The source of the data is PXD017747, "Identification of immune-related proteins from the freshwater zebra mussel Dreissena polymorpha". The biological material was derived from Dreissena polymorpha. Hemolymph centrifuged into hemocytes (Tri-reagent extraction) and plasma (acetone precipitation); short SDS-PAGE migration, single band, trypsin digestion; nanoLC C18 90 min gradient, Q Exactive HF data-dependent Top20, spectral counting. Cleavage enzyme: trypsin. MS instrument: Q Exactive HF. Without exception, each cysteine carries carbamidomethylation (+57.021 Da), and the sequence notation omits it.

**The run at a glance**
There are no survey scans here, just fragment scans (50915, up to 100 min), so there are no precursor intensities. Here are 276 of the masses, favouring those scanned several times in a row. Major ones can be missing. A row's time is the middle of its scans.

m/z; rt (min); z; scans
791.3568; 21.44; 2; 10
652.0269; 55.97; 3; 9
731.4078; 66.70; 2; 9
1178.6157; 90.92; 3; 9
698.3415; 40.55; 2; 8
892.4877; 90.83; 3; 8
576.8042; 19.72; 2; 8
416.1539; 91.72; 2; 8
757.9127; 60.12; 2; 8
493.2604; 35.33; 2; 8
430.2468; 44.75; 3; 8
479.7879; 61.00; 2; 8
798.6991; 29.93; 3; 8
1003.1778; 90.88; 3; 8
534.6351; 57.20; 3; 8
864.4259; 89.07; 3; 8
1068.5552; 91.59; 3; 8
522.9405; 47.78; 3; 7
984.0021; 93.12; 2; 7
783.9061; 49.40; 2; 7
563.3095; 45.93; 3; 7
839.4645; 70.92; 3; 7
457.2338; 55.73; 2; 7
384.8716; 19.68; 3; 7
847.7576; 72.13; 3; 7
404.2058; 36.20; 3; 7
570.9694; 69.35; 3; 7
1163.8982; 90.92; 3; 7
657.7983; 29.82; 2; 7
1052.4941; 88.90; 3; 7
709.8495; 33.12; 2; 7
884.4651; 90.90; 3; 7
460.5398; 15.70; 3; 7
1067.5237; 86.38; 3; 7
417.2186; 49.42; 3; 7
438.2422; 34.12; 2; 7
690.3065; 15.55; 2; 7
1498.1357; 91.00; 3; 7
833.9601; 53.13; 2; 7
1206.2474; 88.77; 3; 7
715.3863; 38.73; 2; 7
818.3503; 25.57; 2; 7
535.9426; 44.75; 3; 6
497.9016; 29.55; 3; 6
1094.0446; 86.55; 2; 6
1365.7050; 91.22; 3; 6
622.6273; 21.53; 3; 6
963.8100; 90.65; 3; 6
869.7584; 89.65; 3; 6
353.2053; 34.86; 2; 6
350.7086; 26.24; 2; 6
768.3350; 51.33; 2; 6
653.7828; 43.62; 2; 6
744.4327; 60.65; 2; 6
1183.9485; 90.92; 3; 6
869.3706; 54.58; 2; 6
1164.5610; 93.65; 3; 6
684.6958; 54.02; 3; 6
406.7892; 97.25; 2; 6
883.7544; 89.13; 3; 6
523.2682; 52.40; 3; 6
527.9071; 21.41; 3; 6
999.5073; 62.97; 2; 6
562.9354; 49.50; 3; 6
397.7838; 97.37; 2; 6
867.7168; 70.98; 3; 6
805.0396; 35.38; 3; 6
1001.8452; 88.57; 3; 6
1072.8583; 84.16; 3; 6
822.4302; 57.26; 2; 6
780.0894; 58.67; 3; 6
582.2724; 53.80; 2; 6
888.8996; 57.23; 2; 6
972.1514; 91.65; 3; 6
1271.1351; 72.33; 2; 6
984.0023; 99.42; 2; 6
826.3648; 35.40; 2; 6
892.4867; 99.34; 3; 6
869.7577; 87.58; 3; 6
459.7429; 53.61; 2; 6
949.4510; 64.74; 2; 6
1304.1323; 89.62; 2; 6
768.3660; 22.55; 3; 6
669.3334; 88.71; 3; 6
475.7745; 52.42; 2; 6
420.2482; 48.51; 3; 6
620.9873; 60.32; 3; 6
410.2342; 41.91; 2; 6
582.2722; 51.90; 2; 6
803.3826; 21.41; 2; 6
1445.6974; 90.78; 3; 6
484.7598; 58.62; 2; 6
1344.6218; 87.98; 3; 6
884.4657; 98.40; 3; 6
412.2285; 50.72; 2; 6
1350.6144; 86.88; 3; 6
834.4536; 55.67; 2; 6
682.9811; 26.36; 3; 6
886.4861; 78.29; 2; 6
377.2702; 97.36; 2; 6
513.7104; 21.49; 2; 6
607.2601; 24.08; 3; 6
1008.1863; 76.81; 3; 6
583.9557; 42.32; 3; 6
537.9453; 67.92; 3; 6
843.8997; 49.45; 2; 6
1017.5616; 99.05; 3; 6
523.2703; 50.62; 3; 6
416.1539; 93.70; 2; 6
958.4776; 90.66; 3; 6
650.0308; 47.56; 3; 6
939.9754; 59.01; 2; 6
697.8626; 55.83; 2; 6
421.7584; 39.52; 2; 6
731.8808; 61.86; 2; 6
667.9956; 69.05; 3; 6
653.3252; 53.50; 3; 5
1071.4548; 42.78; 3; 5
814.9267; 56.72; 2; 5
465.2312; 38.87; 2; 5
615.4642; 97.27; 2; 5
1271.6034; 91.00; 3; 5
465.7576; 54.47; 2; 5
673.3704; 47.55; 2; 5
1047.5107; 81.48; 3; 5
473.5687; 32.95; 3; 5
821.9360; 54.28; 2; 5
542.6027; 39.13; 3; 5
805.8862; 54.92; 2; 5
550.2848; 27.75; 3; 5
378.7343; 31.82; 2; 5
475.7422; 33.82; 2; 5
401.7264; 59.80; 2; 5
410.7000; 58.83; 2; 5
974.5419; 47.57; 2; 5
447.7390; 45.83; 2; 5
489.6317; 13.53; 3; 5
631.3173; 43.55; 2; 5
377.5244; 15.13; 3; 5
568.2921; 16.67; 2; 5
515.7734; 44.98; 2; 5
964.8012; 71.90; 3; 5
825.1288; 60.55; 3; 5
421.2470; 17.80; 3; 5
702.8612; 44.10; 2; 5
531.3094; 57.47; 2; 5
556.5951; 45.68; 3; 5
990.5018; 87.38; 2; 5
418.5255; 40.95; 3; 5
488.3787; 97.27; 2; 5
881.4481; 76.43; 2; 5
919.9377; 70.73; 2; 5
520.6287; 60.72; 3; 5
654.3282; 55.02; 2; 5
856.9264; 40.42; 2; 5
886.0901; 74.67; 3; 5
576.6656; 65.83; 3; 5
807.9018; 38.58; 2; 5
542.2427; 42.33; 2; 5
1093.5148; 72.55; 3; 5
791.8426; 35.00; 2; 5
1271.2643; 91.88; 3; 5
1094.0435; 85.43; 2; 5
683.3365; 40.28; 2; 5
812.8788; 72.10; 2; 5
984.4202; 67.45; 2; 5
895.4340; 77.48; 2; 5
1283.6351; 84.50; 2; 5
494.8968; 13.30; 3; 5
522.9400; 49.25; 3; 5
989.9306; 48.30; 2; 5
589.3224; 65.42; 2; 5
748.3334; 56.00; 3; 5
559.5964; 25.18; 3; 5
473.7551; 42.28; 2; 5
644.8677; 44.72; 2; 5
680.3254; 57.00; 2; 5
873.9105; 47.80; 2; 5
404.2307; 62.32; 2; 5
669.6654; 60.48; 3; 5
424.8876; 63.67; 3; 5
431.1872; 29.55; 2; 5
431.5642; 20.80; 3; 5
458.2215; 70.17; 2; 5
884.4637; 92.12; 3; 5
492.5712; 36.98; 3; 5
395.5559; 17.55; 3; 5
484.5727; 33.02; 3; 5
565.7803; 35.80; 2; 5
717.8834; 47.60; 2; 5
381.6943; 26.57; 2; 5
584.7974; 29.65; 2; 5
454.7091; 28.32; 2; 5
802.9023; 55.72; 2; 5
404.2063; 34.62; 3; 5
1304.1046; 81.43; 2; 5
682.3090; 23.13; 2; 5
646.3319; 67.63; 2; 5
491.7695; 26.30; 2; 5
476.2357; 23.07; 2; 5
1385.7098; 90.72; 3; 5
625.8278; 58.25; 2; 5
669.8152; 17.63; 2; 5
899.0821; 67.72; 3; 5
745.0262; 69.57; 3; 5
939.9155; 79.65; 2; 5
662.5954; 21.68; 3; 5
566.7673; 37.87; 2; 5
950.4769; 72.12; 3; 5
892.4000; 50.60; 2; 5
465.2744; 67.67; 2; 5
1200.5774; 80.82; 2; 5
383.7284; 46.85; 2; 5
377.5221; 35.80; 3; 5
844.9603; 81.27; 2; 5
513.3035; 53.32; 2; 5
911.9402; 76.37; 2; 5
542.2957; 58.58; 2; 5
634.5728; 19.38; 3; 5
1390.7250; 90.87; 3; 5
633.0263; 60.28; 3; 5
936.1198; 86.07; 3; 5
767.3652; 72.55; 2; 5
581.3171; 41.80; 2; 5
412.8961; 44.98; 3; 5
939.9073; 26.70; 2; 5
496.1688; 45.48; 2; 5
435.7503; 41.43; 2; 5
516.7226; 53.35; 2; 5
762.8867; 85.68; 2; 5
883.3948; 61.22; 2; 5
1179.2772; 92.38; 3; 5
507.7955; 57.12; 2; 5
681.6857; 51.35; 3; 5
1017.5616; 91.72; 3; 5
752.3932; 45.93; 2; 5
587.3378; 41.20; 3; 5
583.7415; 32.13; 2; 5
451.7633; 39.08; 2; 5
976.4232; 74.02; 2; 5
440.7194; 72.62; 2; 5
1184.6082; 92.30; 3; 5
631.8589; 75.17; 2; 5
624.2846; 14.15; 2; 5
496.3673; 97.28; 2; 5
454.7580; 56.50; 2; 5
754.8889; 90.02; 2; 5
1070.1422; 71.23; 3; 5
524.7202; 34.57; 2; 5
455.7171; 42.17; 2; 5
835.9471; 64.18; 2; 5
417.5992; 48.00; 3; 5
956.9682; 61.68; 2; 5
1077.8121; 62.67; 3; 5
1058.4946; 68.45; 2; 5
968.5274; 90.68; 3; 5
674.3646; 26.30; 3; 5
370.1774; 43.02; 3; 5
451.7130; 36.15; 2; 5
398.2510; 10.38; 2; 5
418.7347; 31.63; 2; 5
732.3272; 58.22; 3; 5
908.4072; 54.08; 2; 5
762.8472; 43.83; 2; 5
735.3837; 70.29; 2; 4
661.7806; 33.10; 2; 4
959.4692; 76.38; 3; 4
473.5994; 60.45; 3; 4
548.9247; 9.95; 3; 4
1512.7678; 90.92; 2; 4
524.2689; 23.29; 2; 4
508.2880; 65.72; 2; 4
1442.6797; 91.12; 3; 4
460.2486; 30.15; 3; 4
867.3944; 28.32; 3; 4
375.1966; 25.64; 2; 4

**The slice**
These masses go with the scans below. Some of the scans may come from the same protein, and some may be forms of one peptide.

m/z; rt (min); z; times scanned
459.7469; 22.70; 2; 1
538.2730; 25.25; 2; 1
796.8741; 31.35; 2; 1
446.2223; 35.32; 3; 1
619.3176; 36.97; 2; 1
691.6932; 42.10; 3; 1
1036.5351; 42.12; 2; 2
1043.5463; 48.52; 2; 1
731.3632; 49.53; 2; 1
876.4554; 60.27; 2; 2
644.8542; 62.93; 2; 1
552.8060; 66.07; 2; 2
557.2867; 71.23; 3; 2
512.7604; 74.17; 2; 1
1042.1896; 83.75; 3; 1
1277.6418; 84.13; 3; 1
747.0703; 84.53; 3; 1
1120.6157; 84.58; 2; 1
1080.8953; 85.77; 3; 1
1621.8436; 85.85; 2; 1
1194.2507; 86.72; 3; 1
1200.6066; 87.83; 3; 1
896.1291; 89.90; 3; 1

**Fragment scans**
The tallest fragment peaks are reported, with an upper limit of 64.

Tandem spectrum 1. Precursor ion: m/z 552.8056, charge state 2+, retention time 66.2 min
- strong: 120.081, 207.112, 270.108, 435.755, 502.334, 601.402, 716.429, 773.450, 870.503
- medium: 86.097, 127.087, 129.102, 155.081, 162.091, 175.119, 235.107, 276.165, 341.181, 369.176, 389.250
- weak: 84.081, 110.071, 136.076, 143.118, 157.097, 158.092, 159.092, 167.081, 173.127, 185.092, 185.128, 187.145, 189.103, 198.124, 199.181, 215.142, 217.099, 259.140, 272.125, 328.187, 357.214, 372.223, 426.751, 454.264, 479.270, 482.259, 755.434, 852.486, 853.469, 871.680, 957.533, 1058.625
Proposed peptide: FSPGDVLLTR
P(correct): 99%
Could also be: none found
Interpreted peaks: {"imm L/I": 86.097, "imm F": 120.081, "int(PG-CO)": 127.087, "int(PG)": 155.081, "int(SP-CO)": 157.097, "y1-NH3": 158.092, "int(SP-H2O)": 167.081, "y1": 175.119, "int(SP)": 185.092, "a2": 207.112, "b2-H2O": 217.099, "b2": 235.107, "y2-NH3": 259.140, "int(PGD)": 270.108, "int(GDV)": 272.125, "y2": 276.165, "int(DVL)": 328.187, "int(PGDV)": 369.176, "y3-NH3": 372.223, "y3": 389.250, "y8-H2O^2": 426.751, "y8^2": 435.755, "y9^2": 479.270, "int(PGDVL)": 482.259, "y4": 502.334, "y5": 601.402, "y6": 716.429, "y7-H2O": 755.434, "y7": 773.450, "y8-H2O": 852.486, "y8-NH3": 853.469, "y8": 870.503, "y9": 957.533}

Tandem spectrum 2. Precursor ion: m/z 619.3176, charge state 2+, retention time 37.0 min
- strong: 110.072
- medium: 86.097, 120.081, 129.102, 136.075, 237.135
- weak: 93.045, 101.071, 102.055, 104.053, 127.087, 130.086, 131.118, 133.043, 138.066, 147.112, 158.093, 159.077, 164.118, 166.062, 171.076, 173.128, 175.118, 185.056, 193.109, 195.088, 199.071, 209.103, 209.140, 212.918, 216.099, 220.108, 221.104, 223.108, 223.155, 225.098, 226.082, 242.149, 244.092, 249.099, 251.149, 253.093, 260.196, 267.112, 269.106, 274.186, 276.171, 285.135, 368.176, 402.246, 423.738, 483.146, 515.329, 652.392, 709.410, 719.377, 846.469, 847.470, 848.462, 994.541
Proposed peptide: NEFKMEQALK
P(correct): 99%
Could also be: none found
Interpreted peaks: {"imm L/I": 86.097, "imm Q": 101.071, "imm E": 102.055, "imm M": 104.053, "imm F": 120.081, "y1-H2O": 129.102, "y1-NH3": 130.086, "y1": 147.112, "a2": 216.099, "b2-H2O": 226.082, "b2": 244.092, "y2": 260.196, "y6": 719.377, "y7": 847.470, "y8": 994.541}

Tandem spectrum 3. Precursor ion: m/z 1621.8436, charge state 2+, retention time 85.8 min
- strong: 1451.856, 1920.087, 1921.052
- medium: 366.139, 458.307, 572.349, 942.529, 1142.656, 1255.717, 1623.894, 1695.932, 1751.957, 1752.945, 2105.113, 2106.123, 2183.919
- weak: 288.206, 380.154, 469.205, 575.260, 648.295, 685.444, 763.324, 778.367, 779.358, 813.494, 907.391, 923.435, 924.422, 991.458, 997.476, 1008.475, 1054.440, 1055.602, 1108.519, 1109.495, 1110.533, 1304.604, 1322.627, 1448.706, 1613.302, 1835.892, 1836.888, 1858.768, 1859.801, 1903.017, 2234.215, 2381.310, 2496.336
Proposed peptide: VNPSTTFNFQGQPAGAGDPVLSIEQLNGLLR picked at isotope +2
P(correct): 98%
Could also be: none found
Interpreted peaks: {"y2": 288.206, "y4": 458.307, "int(PAGAGD)": 469.205, "y5": 572.349, "int(PSTTFN)": 648.295, "y6": 685.444, "y7": 813.494, "y8": 942.529, "b9-NH3": 991.458, "b9": 1008.475, "y9": 1055.602, "y10": 1142.656, "y11": 1255.717, "b12-NH3": 1304.604, "y13": 1451.856, "y15": 1623.894, "y17": 1751.957, "y19-NH3": 1903.017, "y19": 1920.087, "y21": 2105.113, "y21 M+1": 2106.123}

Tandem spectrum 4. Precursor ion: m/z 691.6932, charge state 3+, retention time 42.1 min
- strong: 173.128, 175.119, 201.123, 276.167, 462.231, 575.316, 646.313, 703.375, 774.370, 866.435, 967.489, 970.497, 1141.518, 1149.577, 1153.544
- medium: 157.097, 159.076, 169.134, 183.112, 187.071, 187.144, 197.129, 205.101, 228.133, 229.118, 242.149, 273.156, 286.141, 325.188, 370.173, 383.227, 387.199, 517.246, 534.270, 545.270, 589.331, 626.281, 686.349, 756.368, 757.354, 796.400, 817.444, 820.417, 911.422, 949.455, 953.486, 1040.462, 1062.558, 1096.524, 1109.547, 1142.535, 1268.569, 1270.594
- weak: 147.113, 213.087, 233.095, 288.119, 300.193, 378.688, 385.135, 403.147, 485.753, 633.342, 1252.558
Proposed peptide: TVVTVTGGTGTQPVQTGTPDR picked at isotope +1
P(correct): 90%
Could also be: none found
Interpreted peaks: {"a2": 173.128, "y1": 175.119, "b2-H2O": 183.112, "b2": 201.123, "b3": 300.193, "int(QPV)": 325.188, "y3-NH3": 370.173, "y7-H2O^2": 378.688, "b4-H2O": 383.227, "y3": 387.199, "y9^2": 485.753, "y5": 545.270, "y6": 646.313, "y7-H2O": 756.368, "y7-NH3": 757.354, "y7": 774.370, "y9-NH3": 953.486, "y9": 970.497}

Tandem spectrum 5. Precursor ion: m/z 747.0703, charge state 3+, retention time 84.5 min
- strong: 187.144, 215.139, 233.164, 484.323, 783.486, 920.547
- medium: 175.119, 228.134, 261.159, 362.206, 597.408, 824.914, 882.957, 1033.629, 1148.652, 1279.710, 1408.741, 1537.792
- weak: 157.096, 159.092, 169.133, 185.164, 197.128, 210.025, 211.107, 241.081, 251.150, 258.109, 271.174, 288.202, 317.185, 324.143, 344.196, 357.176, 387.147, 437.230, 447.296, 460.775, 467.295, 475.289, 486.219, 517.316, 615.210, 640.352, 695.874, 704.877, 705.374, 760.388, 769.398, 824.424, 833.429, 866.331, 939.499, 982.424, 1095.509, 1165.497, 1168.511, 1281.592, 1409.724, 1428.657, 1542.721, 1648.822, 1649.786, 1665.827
Proposed peptide: TLFIVQEEMDLHWIPVIR
P(correct): 99%
Could also be: none found
Interpreted peaks: {"imm W": 159.092, "y1": 175.119, "a2": 187.144, "b2-H2O": 197.128, "b2": 215.139, "int(VQ)": 228.134, "int(LF-CO)": 233.164, "int(LH)": 251.150, "int(QE)": 258.109, "int(LF)": 261.159, "y2-NH3": 271.174, "y2": 288.202, "int(HW)": 324.143, "b3-H2O": 344.196, "int(VQE)": 357.176, "b3": 362.206, "int(QEE)": 387.147, "int(LHW)": 437.230, "a4": 447.296, "y7^2": 460.775, "y4-NH3": 467.295, "b4": 475.289, "y4": 484.323, "int(VQEE)": 486.219, "y8^2": 517.316, "y5": 597.408, "y10^2": 640.352, "y11-H2O^2": 695.874, "y11^2": 704.877, "y11^2 M+1": 705.374, "y12-H2O^2": 760.388, "y12^2": 769.398, "y6": 783.486, "y13-H2O^2": 824.424, "y13-NH3^2": 824.914, "y13^2": 833.429, "y14^2": 882.957, "y7": 920.547, "y15^2": 939.499, "y8": 1033.629, "y9": 1148.652, "y10": 1279.710, "y11": 1408.741, "y12": 1537.792, "y13-NH3": 1648.822, "y13": 1665.827}

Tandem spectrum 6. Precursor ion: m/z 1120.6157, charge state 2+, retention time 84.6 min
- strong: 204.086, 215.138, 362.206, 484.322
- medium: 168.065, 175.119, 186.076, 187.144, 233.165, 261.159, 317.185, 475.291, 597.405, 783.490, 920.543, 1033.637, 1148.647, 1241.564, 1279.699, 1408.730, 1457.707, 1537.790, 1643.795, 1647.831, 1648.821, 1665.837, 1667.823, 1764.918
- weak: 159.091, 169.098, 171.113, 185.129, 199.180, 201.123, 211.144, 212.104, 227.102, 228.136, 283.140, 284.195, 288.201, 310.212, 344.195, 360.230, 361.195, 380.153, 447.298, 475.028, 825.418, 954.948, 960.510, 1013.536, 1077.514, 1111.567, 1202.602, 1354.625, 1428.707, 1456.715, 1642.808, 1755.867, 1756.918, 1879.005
Proposed peptide: TLFIVQEEMDLHWIPVIR picked at isotope +1
P(correct): 90%
Could also be: none found
Interpreted peaks: {"imm W": 159.091, "y1": 175.119, "a2": 187.144, "int(IP)": 211.144, "b2": 215.138, "int(VQ)": 228.136, "int(LF-CO)": 233.165, "int(LF)": 261.159, "y2": 288.201, "int(IPV)": 310.212, "b3-H2O": 344.195, "int(FIV)": 360.230, "b3": 362.206, "a4": 447.298, "b4": 475.291, "y4": 484.322, "y5": 597.405, "y6": 783.490, "y7": 920.543, "b8": 960.510, "y8": 1033.637, "precursor-NH3^2": 1111.567, "y9": 1148.647, "y10": 1279.699, "y11": 1408.730, "a12": 1428.707, "b12": 1456.715, "b12 M+1": 1457.707, "y12": 1537.790, "b13": 1642.808, "y13-H2O": 1647.831, "y13-NH3": 1648.821, "y13": 1665.837, "b14": 1755.867, "y14": 1764.918}

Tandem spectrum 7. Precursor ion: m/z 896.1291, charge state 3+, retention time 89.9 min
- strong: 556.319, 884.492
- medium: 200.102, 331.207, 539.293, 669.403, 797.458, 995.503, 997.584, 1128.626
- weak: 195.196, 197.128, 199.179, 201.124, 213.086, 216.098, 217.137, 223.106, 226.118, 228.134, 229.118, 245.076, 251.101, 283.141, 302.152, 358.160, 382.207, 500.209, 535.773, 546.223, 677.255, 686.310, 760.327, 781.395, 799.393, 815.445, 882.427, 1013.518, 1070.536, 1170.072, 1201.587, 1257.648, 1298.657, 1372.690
Proposed peptide: AQQGDSVLTIGMIDEMISQIPQGVR
P(correct): 90%
Could also be: none found
Interpreted peaks: {"b2": 200.102, "int(IS)": 201.124, "int(SQ)": 216.098, "int(PQ)": 226.118, "int(ID)": 229.118, "int(DE)": 245.076, "int(PQG)": 283.141, "int(IGM)": 302.152, "y3": 331.207, "int(IDE)": 358.160, "int(PQGV)": 382.207, "b5": 500.209, "y5-NH3": 539.293, "y5": 556.319, "y6": 669.403, "b7": 686.310, "y7": 797.458, "b8": 799.393, "b9-H2O": 882.427, "y8": 884.492, "b10-H2O": 995.503, "y9": 997.584, "b10": 1013.518, "b11": 1070.536, "y10": 1128.626, "b12": 1201.587, "y11": 1257.648, "y12": 1372.690}

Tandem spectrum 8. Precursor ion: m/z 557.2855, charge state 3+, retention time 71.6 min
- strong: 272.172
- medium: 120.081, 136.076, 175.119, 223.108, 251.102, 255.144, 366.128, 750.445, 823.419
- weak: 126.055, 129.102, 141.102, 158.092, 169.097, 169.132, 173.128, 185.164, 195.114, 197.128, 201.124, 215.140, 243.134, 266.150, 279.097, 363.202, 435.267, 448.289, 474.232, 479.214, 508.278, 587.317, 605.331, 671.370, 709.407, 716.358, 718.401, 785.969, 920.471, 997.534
Proposed peptide: SYDIPPPALELSDPR
P(correct): 99%
Could also be: none found
Interpreted peaks: {"imm Y": 136.076, "int(PA-CO)": 141.102, "y1-NH3": 158.092, "int(PA)": 169.097, "int(LS-CO)": 173.128, "y1": 175.119, "int(PP)": 195.114, "int(LS)": 201.124, "int(LE-CO)": 215.140, "a2": 223.108, "int(LE)": 243.134, "b2": 251.102, "y2-NH3": 255.144, "int(PPA)": 266.150, "y2": 272.172, "int(YD)": 279.097, "int(PPPA)": 363.202, "b3": 366.128, "y4": 474.232, "b4": 479.214, "int(PPALE)": 508.278, "y5": 587.317, "int(PPPALE)": 605.331, "y6": 716.358, "y9": 997.534}

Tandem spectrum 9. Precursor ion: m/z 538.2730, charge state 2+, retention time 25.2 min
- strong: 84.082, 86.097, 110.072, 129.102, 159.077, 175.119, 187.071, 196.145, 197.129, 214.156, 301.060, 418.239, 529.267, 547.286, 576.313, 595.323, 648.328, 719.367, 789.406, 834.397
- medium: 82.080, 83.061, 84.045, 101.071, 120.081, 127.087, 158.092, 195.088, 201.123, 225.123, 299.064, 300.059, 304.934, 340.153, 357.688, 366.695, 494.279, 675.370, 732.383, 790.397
Proposed peptide: QLDATESGVR
P(correct): 99%
Could also be: none found
Interpreted peaks: {"imm E-H2O": 84.045, "imm L/I": 86.097, "a1": 101.071, "y1-NH3": 158.092, "int(DA-CO)": 159.077, "y1": 175.119, "int(DA)": 187.071, "a2": 214.156, "b2-NH3": 225.123, "b3-NH3": 340.153, "y4": 418.239, "b5": 529.267, "y5": 547.286, "y6": 648.328, "y7": 719.367, "y8": 834.397}

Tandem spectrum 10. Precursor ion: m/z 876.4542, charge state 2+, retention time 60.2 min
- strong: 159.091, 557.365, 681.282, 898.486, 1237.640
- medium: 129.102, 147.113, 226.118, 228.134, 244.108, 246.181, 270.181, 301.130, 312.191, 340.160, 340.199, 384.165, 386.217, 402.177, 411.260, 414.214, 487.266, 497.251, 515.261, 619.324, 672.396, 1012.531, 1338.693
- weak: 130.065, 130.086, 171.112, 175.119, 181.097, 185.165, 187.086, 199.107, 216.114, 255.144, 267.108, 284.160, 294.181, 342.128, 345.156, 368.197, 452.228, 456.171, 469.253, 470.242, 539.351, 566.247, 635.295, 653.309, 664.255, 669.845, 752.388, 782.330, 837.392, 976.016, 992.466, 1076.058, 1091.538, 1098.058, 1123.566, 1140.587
Proposed peptide: no peptide assigned

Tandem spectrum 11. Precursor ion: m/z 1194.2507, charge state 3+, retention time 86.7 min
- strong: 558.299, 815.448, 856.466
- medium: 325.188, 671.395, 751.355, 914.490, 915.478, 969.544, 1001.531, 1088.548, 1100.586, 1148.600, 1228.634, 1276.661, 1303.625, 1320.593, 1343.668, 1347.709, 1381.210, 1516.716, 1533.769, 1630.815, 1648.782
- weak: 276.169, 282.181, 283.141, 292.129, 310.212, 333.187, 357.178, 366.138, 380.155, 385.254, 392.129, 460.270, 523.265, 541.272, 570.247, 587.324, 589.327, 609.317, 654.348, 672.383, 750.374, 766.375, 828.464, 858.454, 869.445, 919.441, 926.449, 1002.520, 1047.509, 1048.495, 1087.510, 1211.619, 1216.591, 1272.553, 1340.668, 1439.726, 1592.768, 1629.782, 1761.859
Proposed peptide: FNFRGEPAQGTDPVLTMEMIDQMIGQIPQGTR picked at isotope +3
P(correct): 90%
Could also be: none found
Interpreted peaks: {"y2": 276.169, "int(PQG)": 283.141, "int(PVL)": 310.212, "y3": 333.187, "int(IDQ)": 357.178, "int(MEM)": 392.129, "y5-NH3": 541.272, "y5": 558.299, "int(PAQGTD)": 570.247, "y6-NH3": 654.348, "b6": 751.355, "y8": 856.466, "b8": 919.441, "y9": 969.544, "b9": 1047.509, "b10-NH3": 1087.510, "y10": 1100.586, "y11-NH3": 1211.619, "y11": 1228.634, "b12": 1320.593, "y12": 1343.668, "y13-NH3": 1439.726, "b14": 1516.716, "b15": 1629.782}

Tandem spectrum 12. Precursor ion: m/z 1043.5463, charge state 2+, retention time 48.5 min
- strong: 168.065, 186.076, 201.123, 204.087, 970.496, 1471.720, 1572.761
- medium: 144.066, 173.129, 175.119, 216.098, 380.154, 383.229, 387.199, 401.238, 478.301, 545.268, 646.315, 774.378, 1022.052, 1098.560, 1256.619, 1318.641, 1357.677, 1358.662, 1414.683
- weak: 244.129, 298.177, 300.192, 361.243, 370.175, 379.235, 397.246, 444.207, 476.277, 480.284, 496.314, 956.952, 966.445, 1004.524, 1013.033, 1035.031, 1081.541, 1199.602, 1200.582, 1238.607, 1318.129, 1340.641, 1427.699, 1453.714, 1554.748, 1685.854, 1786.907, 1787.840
Proposed peptide: TVVTVIGGTGTQPVQTGTPDR picked at isotope +2
P(correct): 90%
Could also be: none found
Interpreted peaks: {"a2": 173.129, "y1": 175.119, "b2": 201.123, "int(GGT)": 216.098, "b3": 300.192, "y3-NH3": 370.175, "b4-H2O": 383.229, "y3": 387.199, "b4": 401.238, "y5": 545.268, "y6": 646.315, "y7": 774.378, "y9": 970.496, "y10": 1098.560, "y11": 1199.602, "y12-H2O": 1238.607, "y12": 1256.619, "y13-NH3": 1340.641, "y13": 1357.677, "y14": 1414.683, "y15-H2O": 1453.714, "y15": 1471.720}

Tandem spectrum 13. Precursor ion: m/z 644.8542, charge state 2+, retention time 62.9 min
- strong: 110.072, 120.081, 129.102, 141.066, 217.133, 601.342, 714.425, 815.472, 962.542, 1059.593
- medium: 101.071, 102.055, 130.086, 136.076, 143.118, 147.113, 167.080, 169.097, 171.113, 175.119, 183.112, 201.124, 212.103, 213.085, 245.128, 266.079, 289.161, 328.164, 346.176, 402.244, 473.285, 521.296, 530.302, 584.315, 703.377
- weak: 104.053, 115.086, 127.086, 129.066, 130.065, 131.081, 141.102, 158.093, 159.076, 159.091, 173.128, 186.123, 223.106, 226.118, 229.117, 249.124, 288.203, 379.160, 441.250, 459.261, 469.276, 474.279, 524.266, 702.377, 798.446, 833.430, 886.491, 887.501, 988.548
Proposed peptide: GTAPFTLQALNR
P(correct): 99%
Could also be: none found
Interpreted peaks: {"imm Q": 101.071, "imm F": 120.081, "a2": 131.081, "b2-H2O": 141.066, "int(AP-CO)": 141.102, "y1-NH3": 158.093, "b2": 159.076, "int(AP)": 169.097, "y1": 175.119, "b3-H2O": 212.103, "int(PF-CO)": 217.133, "int(PF)": 245.128, "int(FT)": 249.124, "y2": 289.161, "int(PFT-H2O)": 328.164, "int(PFT)": 346.176, "y3": 402.244, "int(PFTL)": 459.261, "y4": 473.285, "y9-H2O^2": 521.296, "y9^2": 530.302, "y5-NH3": 584.315, "y5": 601.342, "y6": 714.425, "y7-NH3": 798.446, "y7": 815.472, "y8": 962.542, "y9": 1059.593}

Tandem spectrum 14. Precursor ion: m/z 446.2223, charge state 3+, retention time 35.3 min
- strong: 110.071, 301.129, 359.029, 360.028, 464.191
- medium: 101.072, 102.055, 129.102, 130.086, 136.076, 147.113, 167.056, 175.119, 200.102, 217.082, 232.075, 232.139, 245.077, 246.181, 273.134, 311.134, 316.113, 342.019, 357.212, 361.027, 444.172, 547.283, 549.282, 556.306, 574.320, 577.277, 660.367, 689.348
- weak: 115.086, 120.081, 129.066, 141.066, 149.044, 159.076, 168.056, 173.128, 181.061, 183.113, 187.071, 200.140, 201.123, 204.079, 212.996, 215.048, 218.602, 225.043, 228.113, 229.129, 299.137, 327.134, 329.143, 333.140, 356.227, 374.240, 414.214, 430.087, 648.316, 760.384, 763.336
Proposed peptide: HYYLADEAQVK
P(correct): 99%
Could also be: none found
Interpreted peaks: {"imm Q": 101.072, "imm E": 102.055, "imm H": 110.071, "y1-H2O": 129.102, "y1-NH3": 130.086, "imm Y": 136.076, "y1": 147.113, "int(AD-CO)": 159.076, "int(AD)": 187.071, "int(AQ)": 200.102, "int(DE-CO)": 217.082, "int(DE)": 245.077, "y2": 246.181, "a2": 273.134, "int(YY-CO)": 299.137, "b2": 301.129, "int(EAQ-H2O)": 311.134, "int(ADE)": 316.113, "int(YY)": 327.134, "int(EAQ)": 329.143, "y3-H2O": 356.227, "y3-NH3": 357.212, "y3": 374.240, "int(DEAQ)": 444.172, "b3": 464.191, "a4": 549.282, "y5-H2O": 556.306, "y5": 574.320, "b4": 577.277, "b5": 648.316, "y6": 689.348, "y7": 760.384, "b6": 763.336}

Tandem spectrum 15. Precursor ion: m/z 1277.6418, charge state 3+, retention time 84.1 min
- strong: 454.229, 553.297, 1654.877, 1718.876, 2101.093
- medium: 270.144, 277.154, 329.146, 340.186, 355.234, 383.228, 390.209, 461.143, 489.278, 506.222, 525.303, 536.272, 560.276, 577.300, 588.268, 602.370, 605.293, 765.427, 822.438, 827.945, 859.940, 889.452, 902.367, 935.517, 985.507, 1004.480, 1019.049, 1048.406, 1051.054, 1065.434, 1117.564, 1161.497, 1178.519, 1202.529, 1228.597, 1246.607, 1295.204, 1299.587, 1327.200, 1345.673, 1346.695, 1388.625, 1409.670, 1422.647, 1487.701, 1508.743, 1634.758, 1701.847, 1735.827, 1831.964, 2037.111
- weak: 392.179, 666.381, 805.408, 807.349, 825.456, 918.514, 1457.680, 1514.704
Proposed peptide: YLDNVSDEEIPELNVPTAIPLVYELDENM[+15.9949]RPVK
P(correct): 99%
Could also be: none found
Interpreted peaks: {"int(PTA)": 270.144, "b2": 277.154, "int(DNV)": 329.146, "int(EIP)": 340.186, "int(PTAI)": 383.228, "b3": 392.179, "int(PELN)": 454.229, "b4": 506.222, "int(PELNV)": 553.297, "a5": 577.300, "b5-NH3": 588.268, "b5": 605.293, "b7": 807.349, "y7-CH4SO": 825.456, "y14-CH4SO^2": 827.945, "y14^2": 859.940, "y7": 889.452, "y8": 1004.480, "y18-CH4SO^2": 1019.049, "b9-NH3": 1048.406, "y18^2": 1051.054, "b9": 1065.434, "y9": 1117.564, "b10-NH3": 1161.497, "b10": 1178.519, "y10-H2O": 1228.597, "y10": 1246.607, "y23-CH4SO^2": 1295.204, "y23^2": 1327.200, "y11-CH4SO": 1345.673, "y11": 1409.670, "y12": 1508.743, "y14-CH4SO": 1654.877, "y14-NH3": 1701.847, "y14": 1718.876, "b30-H2O^2": 1735.827, "y15": 1831.964, "y18": 2101.093}

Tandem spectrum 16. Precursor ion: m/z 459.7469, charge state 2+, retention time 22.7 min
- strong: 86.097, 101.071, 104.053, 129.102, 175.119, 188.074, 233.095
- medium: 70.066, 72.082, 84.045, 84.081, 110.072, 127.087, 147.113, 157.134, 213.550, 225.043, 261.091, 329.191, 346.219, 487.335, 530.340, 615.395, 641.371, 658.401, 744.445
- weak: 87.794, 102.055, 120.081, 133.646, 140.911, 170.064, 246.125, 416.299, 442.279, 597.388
Proposed peptide: MEQALK[+43.0058]R
P(correct): 90%
Could also be: none found
Interpreted peaks: {"imm E-H2O": 84.045, "imm L/I": 86.097, "imm Q": 101.071, "imm E": 102.055, "imm M": 104.053, "y1": 175.119, "a2": 233.095, "b2": 261.091, "y2-NH3": 329.191, "y2": 346.219, "y3-NH3": 442.279, "y4": 530.340, "y5-NH3": 641.371, "y5": 658.401}

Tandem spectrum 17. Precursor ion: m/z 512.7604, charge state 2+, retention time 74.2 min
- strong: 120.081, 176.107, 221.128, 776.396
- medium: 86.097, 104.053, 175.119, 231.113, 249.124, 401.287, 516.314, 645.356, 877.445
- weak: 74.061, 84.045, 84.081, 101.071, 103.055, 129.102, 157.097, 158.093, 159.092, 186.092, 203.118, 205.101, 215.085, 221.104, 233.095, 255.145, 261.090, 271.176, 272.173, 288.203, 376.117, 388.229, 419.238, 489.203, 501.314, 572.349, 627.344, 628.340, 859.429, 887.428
Proposed peptide: FTMEDLIR
P(correct): 99%
Could also be: none found
Interpreted peaks: {"imm T": 74.061, "imm E-H2O": 84.045, "imm L/I": 86.097, "imm M": 104.053, "imm F": 120.081, "y1-NH3": 158.093, "y1": 175.119, "int(TM-CO)": 205.101, "int(TM-H2O)": 215.085, "a2": 221.128, "b2-H2O": 231.113, "int(TM)": 233.095, "b2": 249.124, "int(ME)": 261.090, "y2-NH3": 271.176, "y2": 288.203, "int(MED)": 376.117, "y3": 401.287, "int(MEDL)": 489.203, "y4": 516.314, "y5-H2O": 627.344, "y5": 645.356, "y6": 776.396, "y7-H2O": 859.429, "y7": 877.445}

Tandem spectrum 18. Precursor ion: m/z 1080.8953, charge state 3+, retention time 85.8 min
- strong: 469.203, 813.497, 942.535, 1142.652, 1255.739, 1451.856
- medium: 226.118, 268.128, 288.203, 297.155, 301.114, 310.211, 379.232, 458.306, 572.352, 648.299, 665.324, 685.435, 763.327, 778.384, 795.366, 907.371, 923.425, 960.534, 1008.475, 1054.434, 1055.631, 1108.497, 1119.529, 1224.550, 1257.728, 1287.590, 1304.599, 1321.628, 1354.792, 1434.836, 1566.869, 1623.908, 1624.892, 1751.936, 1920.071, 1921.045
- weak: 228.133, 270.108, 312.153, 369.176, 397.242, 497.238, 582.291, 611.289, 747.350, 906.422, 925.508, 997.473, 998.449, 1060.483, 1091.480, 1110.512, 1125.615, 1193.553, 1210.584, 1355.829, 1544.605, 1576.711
Proposed peptide: VNPSTTFNFQGQPAGAGDPVLSIEQLNGLLR
P(correct): 99%
Could also be: none found
Interpreted peaks: {"int(QP)": 226.118, "int(LN)": 228.133, "int(GDP)": 270.108, "y2": 288.203, "int(QPA)": 297.155, "int(GAGD)": 301.114, "int(PVL)": 310.211, "int(DPV)": 312.153, "int(GDPV)": 369.176, "int(PVLS)": 397.242, "y4": 458.306, "int(PAGAGD)": 469.203, "y5": 572.352, "b6-H2O": 582.291, "int(PSTTFN)": 648.299, "y6": 685.435, "y7": 813.497, "y8-NH3": 925.508, "y8": 942.535, "y19^2": 960.534, "b9": 1008.475, "y9": 1055.631, "b10-NH3": 1119.529, "y10-NH3": 1125.615, "y10": 1142.652, "b11": 1193.553, "y11": 1255.739, "b12-NH3": 1304.599, "b12": 1321.628, "y12": 1354.792, "y13-NH3": 1434.836, "y13": 1451.856, "y14": 1566.869, "y15": 1623.908, "y17": 1751.936, "y19": 1920.071}

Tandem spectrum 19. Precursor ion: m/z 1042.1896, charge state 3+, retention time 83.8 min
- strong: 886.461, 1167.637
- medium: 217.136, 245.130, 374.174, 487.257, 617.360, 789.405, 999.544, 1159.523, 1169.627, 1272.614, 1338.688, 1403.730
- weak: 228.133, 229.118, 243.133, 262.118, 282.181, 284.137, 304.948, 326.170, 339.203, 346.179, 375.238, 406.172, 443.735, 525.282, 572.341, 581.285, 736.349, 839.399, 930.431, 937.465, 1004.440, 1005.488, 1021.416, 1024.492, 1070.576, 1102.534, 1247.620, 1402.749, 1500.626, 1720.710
Proposed peptide: MLELMTTQGINFNYQGNPALPGDEILSR picked at isotope +2
P(correct): 85%
Could also be: none found
Interpreted peaks: {"a2": 217.136, "int(IN)": 228.133, "int(LE)": 243.133, "b2": 245.130, "int(NF)": 262.118, "int(PAL)": 282.181, "int(ALPG)": 339.203, "a3": 346.179, "b3": 374.174, "y3": 375.238, "int(NYQ)": 406.172, "y8^2": 443.735, "b4": 487.257, "y5": 617.360, "y7": 789.405, "y8": 886.461, "b8-H2O": 930.431, "y17-NH3^2": 937.465, "y9": 999.544, "b9": 1005.488, "y10": 1070.576, "y11": 1167.637, "y13": 1338.688}

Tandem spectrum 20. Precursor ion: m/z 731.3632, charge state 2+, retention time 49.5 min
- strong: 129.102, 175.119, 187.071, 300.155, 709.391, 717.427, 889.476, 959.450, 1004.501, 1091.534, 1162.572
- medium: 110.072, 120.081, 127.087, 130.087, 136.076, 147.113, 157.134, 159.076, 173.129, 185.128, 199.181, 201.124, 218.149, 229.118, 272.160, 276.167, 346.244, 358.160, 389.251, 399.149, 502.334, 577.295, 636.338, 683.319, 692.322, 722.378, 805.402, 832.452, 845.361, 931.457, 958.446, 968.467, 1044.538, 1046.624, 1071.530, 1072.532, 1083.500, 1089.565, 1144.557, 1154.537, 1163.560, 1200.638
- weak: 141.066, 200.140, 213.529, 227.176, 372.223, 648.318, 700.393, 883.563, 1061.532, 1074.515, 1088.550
Proposed peptide: GELASDGDTNILTR
P(correct): 99%
Could also be: none found
Interpreted peaks: {"int(LA-CO)": 157.134, "a2": 159.076, "y1": 175.119, "int(LA)": 185.128, "b2": 187.071, "int(IL-CO)": 199.181, "int(IL)": 227.176, "a3": 272.160, "y2": 276.167, "b3": 300.155, "y3-NH3": 372.223, "y3": 389.251, "y4": 502.334, "y6-NH3": 700.393, "y6": 717.427, "y7": 832.452, "y8": 889.476, "y9": 1004.501, "y10-NH3": 1074.515, "y10": 1091.534, "y11-H2O": 1144.557, "y11": 1162.572}

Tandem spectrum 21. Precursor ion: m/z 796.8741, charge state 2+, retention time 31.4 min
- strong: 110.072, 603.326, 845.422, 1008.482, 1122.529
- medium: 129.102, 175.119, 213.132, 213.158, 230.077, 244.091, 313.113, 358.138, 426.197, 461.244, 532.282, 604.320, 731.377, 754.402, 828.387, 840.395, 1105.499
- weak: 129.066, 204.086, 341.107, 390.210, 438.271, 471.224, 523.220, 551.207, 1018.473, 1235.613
Proposed peptide: GADNINYNQAAANTR
P(correct): 99%
Could also be: none found
Interpreted peaks: {"b2": 129.066, "y1": 175.119, "int(DN)": 230.077, "b3": 244.091, "b4-NH3": 341.107, "b4": 358.138, "y3": 390.210, "y4": 461.244, "b5": 471.224, "y5": 532.282, "y6": 603.326, "y7": 731.377, "y8-NH3": 828.387, "y8": 845.422, "y9": 1008.482, "y10-NH3": 1105.499, "y10": 1122.529, "y11": 1235.613}

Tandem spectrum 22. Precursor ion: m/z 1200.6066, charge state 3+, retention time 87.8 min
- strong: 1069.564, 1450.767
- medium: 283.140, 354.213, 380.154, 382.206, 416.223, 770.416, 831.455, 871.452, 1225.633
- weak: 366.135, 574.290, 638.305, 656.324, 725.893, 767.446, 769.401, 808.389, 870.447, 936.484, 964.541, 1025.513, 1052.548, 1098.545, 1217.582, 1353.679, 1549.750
Proposed peptide: AGPTDTLLTSEMINQMFGQIPQGVPTTPVGTPSGR picked at isotope +1
P(correct): 85%
Could also be: none found
Interpreted peaks: {"int(PQG)": 283.140, "int(PQGV)": 382.206, "y4": 416.223, "y6": 574.290, "b7-H2O": 638.305, "b7": 656.324, "y15^2": 725.893, "b8": 769.401, "y8": 770.416, "b9": 870.447, "y9": 871.452, "y11-NH3": 1052.548, "y11": 1069.564, "b12": 1217.582, "y13": 1225.633, "y15": 1450.767}

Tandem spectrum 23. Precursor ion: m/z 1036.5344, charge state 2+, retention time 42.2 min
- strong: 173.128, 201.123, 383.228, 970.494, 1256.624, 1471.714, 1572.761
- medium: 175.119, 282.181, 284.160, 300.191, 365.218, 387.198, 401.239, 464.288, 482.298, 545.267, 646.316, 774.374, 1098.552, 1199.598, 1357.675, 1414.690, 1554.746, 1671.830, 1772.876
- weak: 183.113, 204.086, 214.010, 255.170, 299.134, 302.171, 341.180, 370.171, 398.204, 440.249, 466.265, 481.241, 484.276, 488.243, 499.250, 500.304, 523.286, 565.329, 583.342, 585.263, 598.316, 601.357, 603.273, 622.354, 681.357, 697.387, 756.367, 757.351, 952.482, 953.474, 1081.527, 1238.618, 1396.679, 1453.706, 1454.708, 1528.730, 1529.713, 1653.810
Proposed peptide: TVVTVTGGTGTQPVQTGTPDR
P(correct): 99%
Could also be: none found
Interpreted peaks: {"a2": 173.128, "y1": 175.119, "b2-H2O": 183.113, "b2": 201.123, "b3-H2O": 282.181, "int(TVT-H2O)": 284.160, "b3": 300.191, "int(TVT)": 302.171, "y3-NH3": 370.171, "b4-H2O": 383.228, "y3": 387.198, "b4": 401.239, "b5-H2O": 482.298, "y4": 488.243, "b5": 500.304, "y5": 545.267, "b6-H2O": 583.342, "b6": 601.357, "y6": 646.316, "b8-H2O": 697.387, "y7-H2O": 756.367, "y7-NH3": 757.351, "y7": 774.374, "y9-H2O": 952.482, "y9-NH3": 953.474, "y9": 970.494, "y10-NH3": 1081.527, "y10": 1098.552, "y11": 1199.598, "y12-H2O": 1238.618, "y12": 1256.624, "y13": 1357.675, "y14-H2O": 1396.679, "y14": 1414.690, "y15-H2O": 1453.706, "y15-H2O M+1": 1454.708, "y15": 1471.714, "y16-H2O": 1554.746, "y16": 1572.761, "y17-H2O": 1653.810, "y17": 1671.830, "y18": 1772.876}

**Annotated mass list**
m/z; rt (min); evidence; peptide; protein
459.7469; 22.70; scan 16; MEQALK[+43.0058]R; Uncharacterized protein (A0A9D4L9P0)
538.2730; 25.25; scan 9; QLDATESGVR; Chitin-binding type-2 domain-containing protein (A0A9D4CE42)
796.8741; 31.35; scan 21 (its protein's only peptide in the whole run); GADNINYNQAAANTR; Lipase domain-containing protein (A0A9D4BM80) (rests on one peptide)
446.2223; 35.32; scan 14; HYYLADEAQVK; Phosphoglycerate mutase (A0A9D4ESX3)
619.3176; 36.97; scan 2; NEFKMEQALK; a variant or close relative of Uncharacterized protein (A0A9D4L9P0)
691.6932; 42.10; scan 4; TVVTVTGGTGTQPVQTGTPDR picked at isotope +1; Chitin-binding type-2 domain-containing protein (A0A9D4CE42)
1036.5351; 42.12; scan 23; TVVTVTGGTGTQPVQTGTPDR; Chitin-binding type-2 domain-containing protein (A0A9D4CE42)
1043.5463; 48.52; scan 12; TVVTVIGGTGTQPVQTGTPDR picked at isotope +2; Chitin-binding type-2 domain-containing protein (A0A9D4CE42)
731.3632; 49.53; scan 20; GELASDGDTNILTR; Chitin-binding type-2 domain-containing protein (A0A9D4CE42)
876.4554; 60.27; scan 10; not assigned; -
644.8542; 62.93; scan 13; GTAPFTLQALNR; Chitin-binding type-2 domain-containing protein (A0A9D4CE42)
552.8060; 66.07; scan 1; FSPGDVLLTR; Chitin-binding type-2 domain-containing protein (A0A9D4CE42)
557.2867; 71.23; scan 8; SYDIPPPALELSDPR; Phosphoglycerate mutase (A0A9D4ESX3)
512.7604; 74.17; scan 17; FTMEDLIR; Chitin-binding type-2 domain-containing protein (A0A9D4CE42)
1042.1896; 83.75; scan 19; MLELMTTQGINFNYQGNPALPGDEILSR picked at isotope +2; Chitin-binding type-2 domain-containing protein (A0A9D4CE42)
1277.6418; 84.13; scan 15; YLDNVSDEEIPELNVPTAIPLVYELDENM[+15.9949]RPVK; Phosphoglycerate mutase (A0A9D4ESX3)
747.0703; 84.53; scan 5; TLFIVQEEMDLHWIPVIR; Phosphoglycerate mutase (A0A9D4ESX3)
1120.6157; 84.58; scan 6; TLFIVQEEMDLHWIPVIR picked at isotope +1; Phosphoglycerate mutase (A0A9D4ESX3)
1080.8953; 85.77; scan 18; VNPSTTFNFQGQPAGAGDPVLSIEQLNGLLR; Chitin-binding type-2 domain-containing protein (A0A9D4CE42)
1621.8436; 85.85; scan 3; VNPSTTFNFQGQPAGAGDPVLSIEQLNGLLR picked at isotope +2; Chitin-binding type-2 domain-containing protein (A0A9D4CE42)
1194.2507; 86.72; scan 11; FNFRGEPAQGTDPVLTMEMIDQMIGQIPQGTR picked at isotope +3; Chitin-binding type-2 domain-containing protein (A0A9D4CE42)
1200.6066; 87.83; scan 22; AGPTDTLLTSEMINQMFGQIPQGVPTTPVGTPSGR picked at isotope +1; Chitin-binding type-2 domain-containing protein (A0A9D4CE42)
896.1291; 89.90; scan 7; AQQGDSVLTIGMIDEMISQIPQGVR; Chitin-binding type-2 domain-containing protein (A0A9D4CE42)

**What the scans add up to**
- Scans 1, 3, 4, 7, 9, 11, 12, 13, 17, 18, 19, 20, 22 and 23: 12 peptides of Chitin-binding type-2 domain-containing protein (DPMN_064731, A0A9D4CE42). These scans cover residues 1-28, 73-104, 117-124, 174-185, 204-228, 325-359, 391-400, 511-524, 533-542, 620-650, 961-981 and 1066-1086 of its 1800 residues.
- Scans 2 and 16: 2 peptides of Uncharacterized protein (DPMN_096589, A0A9D4L9P0) or of its close relatives.
- Scans 5, 6, 8, 14 and 15: 4 peptides of Phosphoglycerate mutase (DPMN_164016, A0A9D4ESX3). These scans cover residues 67-84, 119-133 and 195-238 of its 251 residues.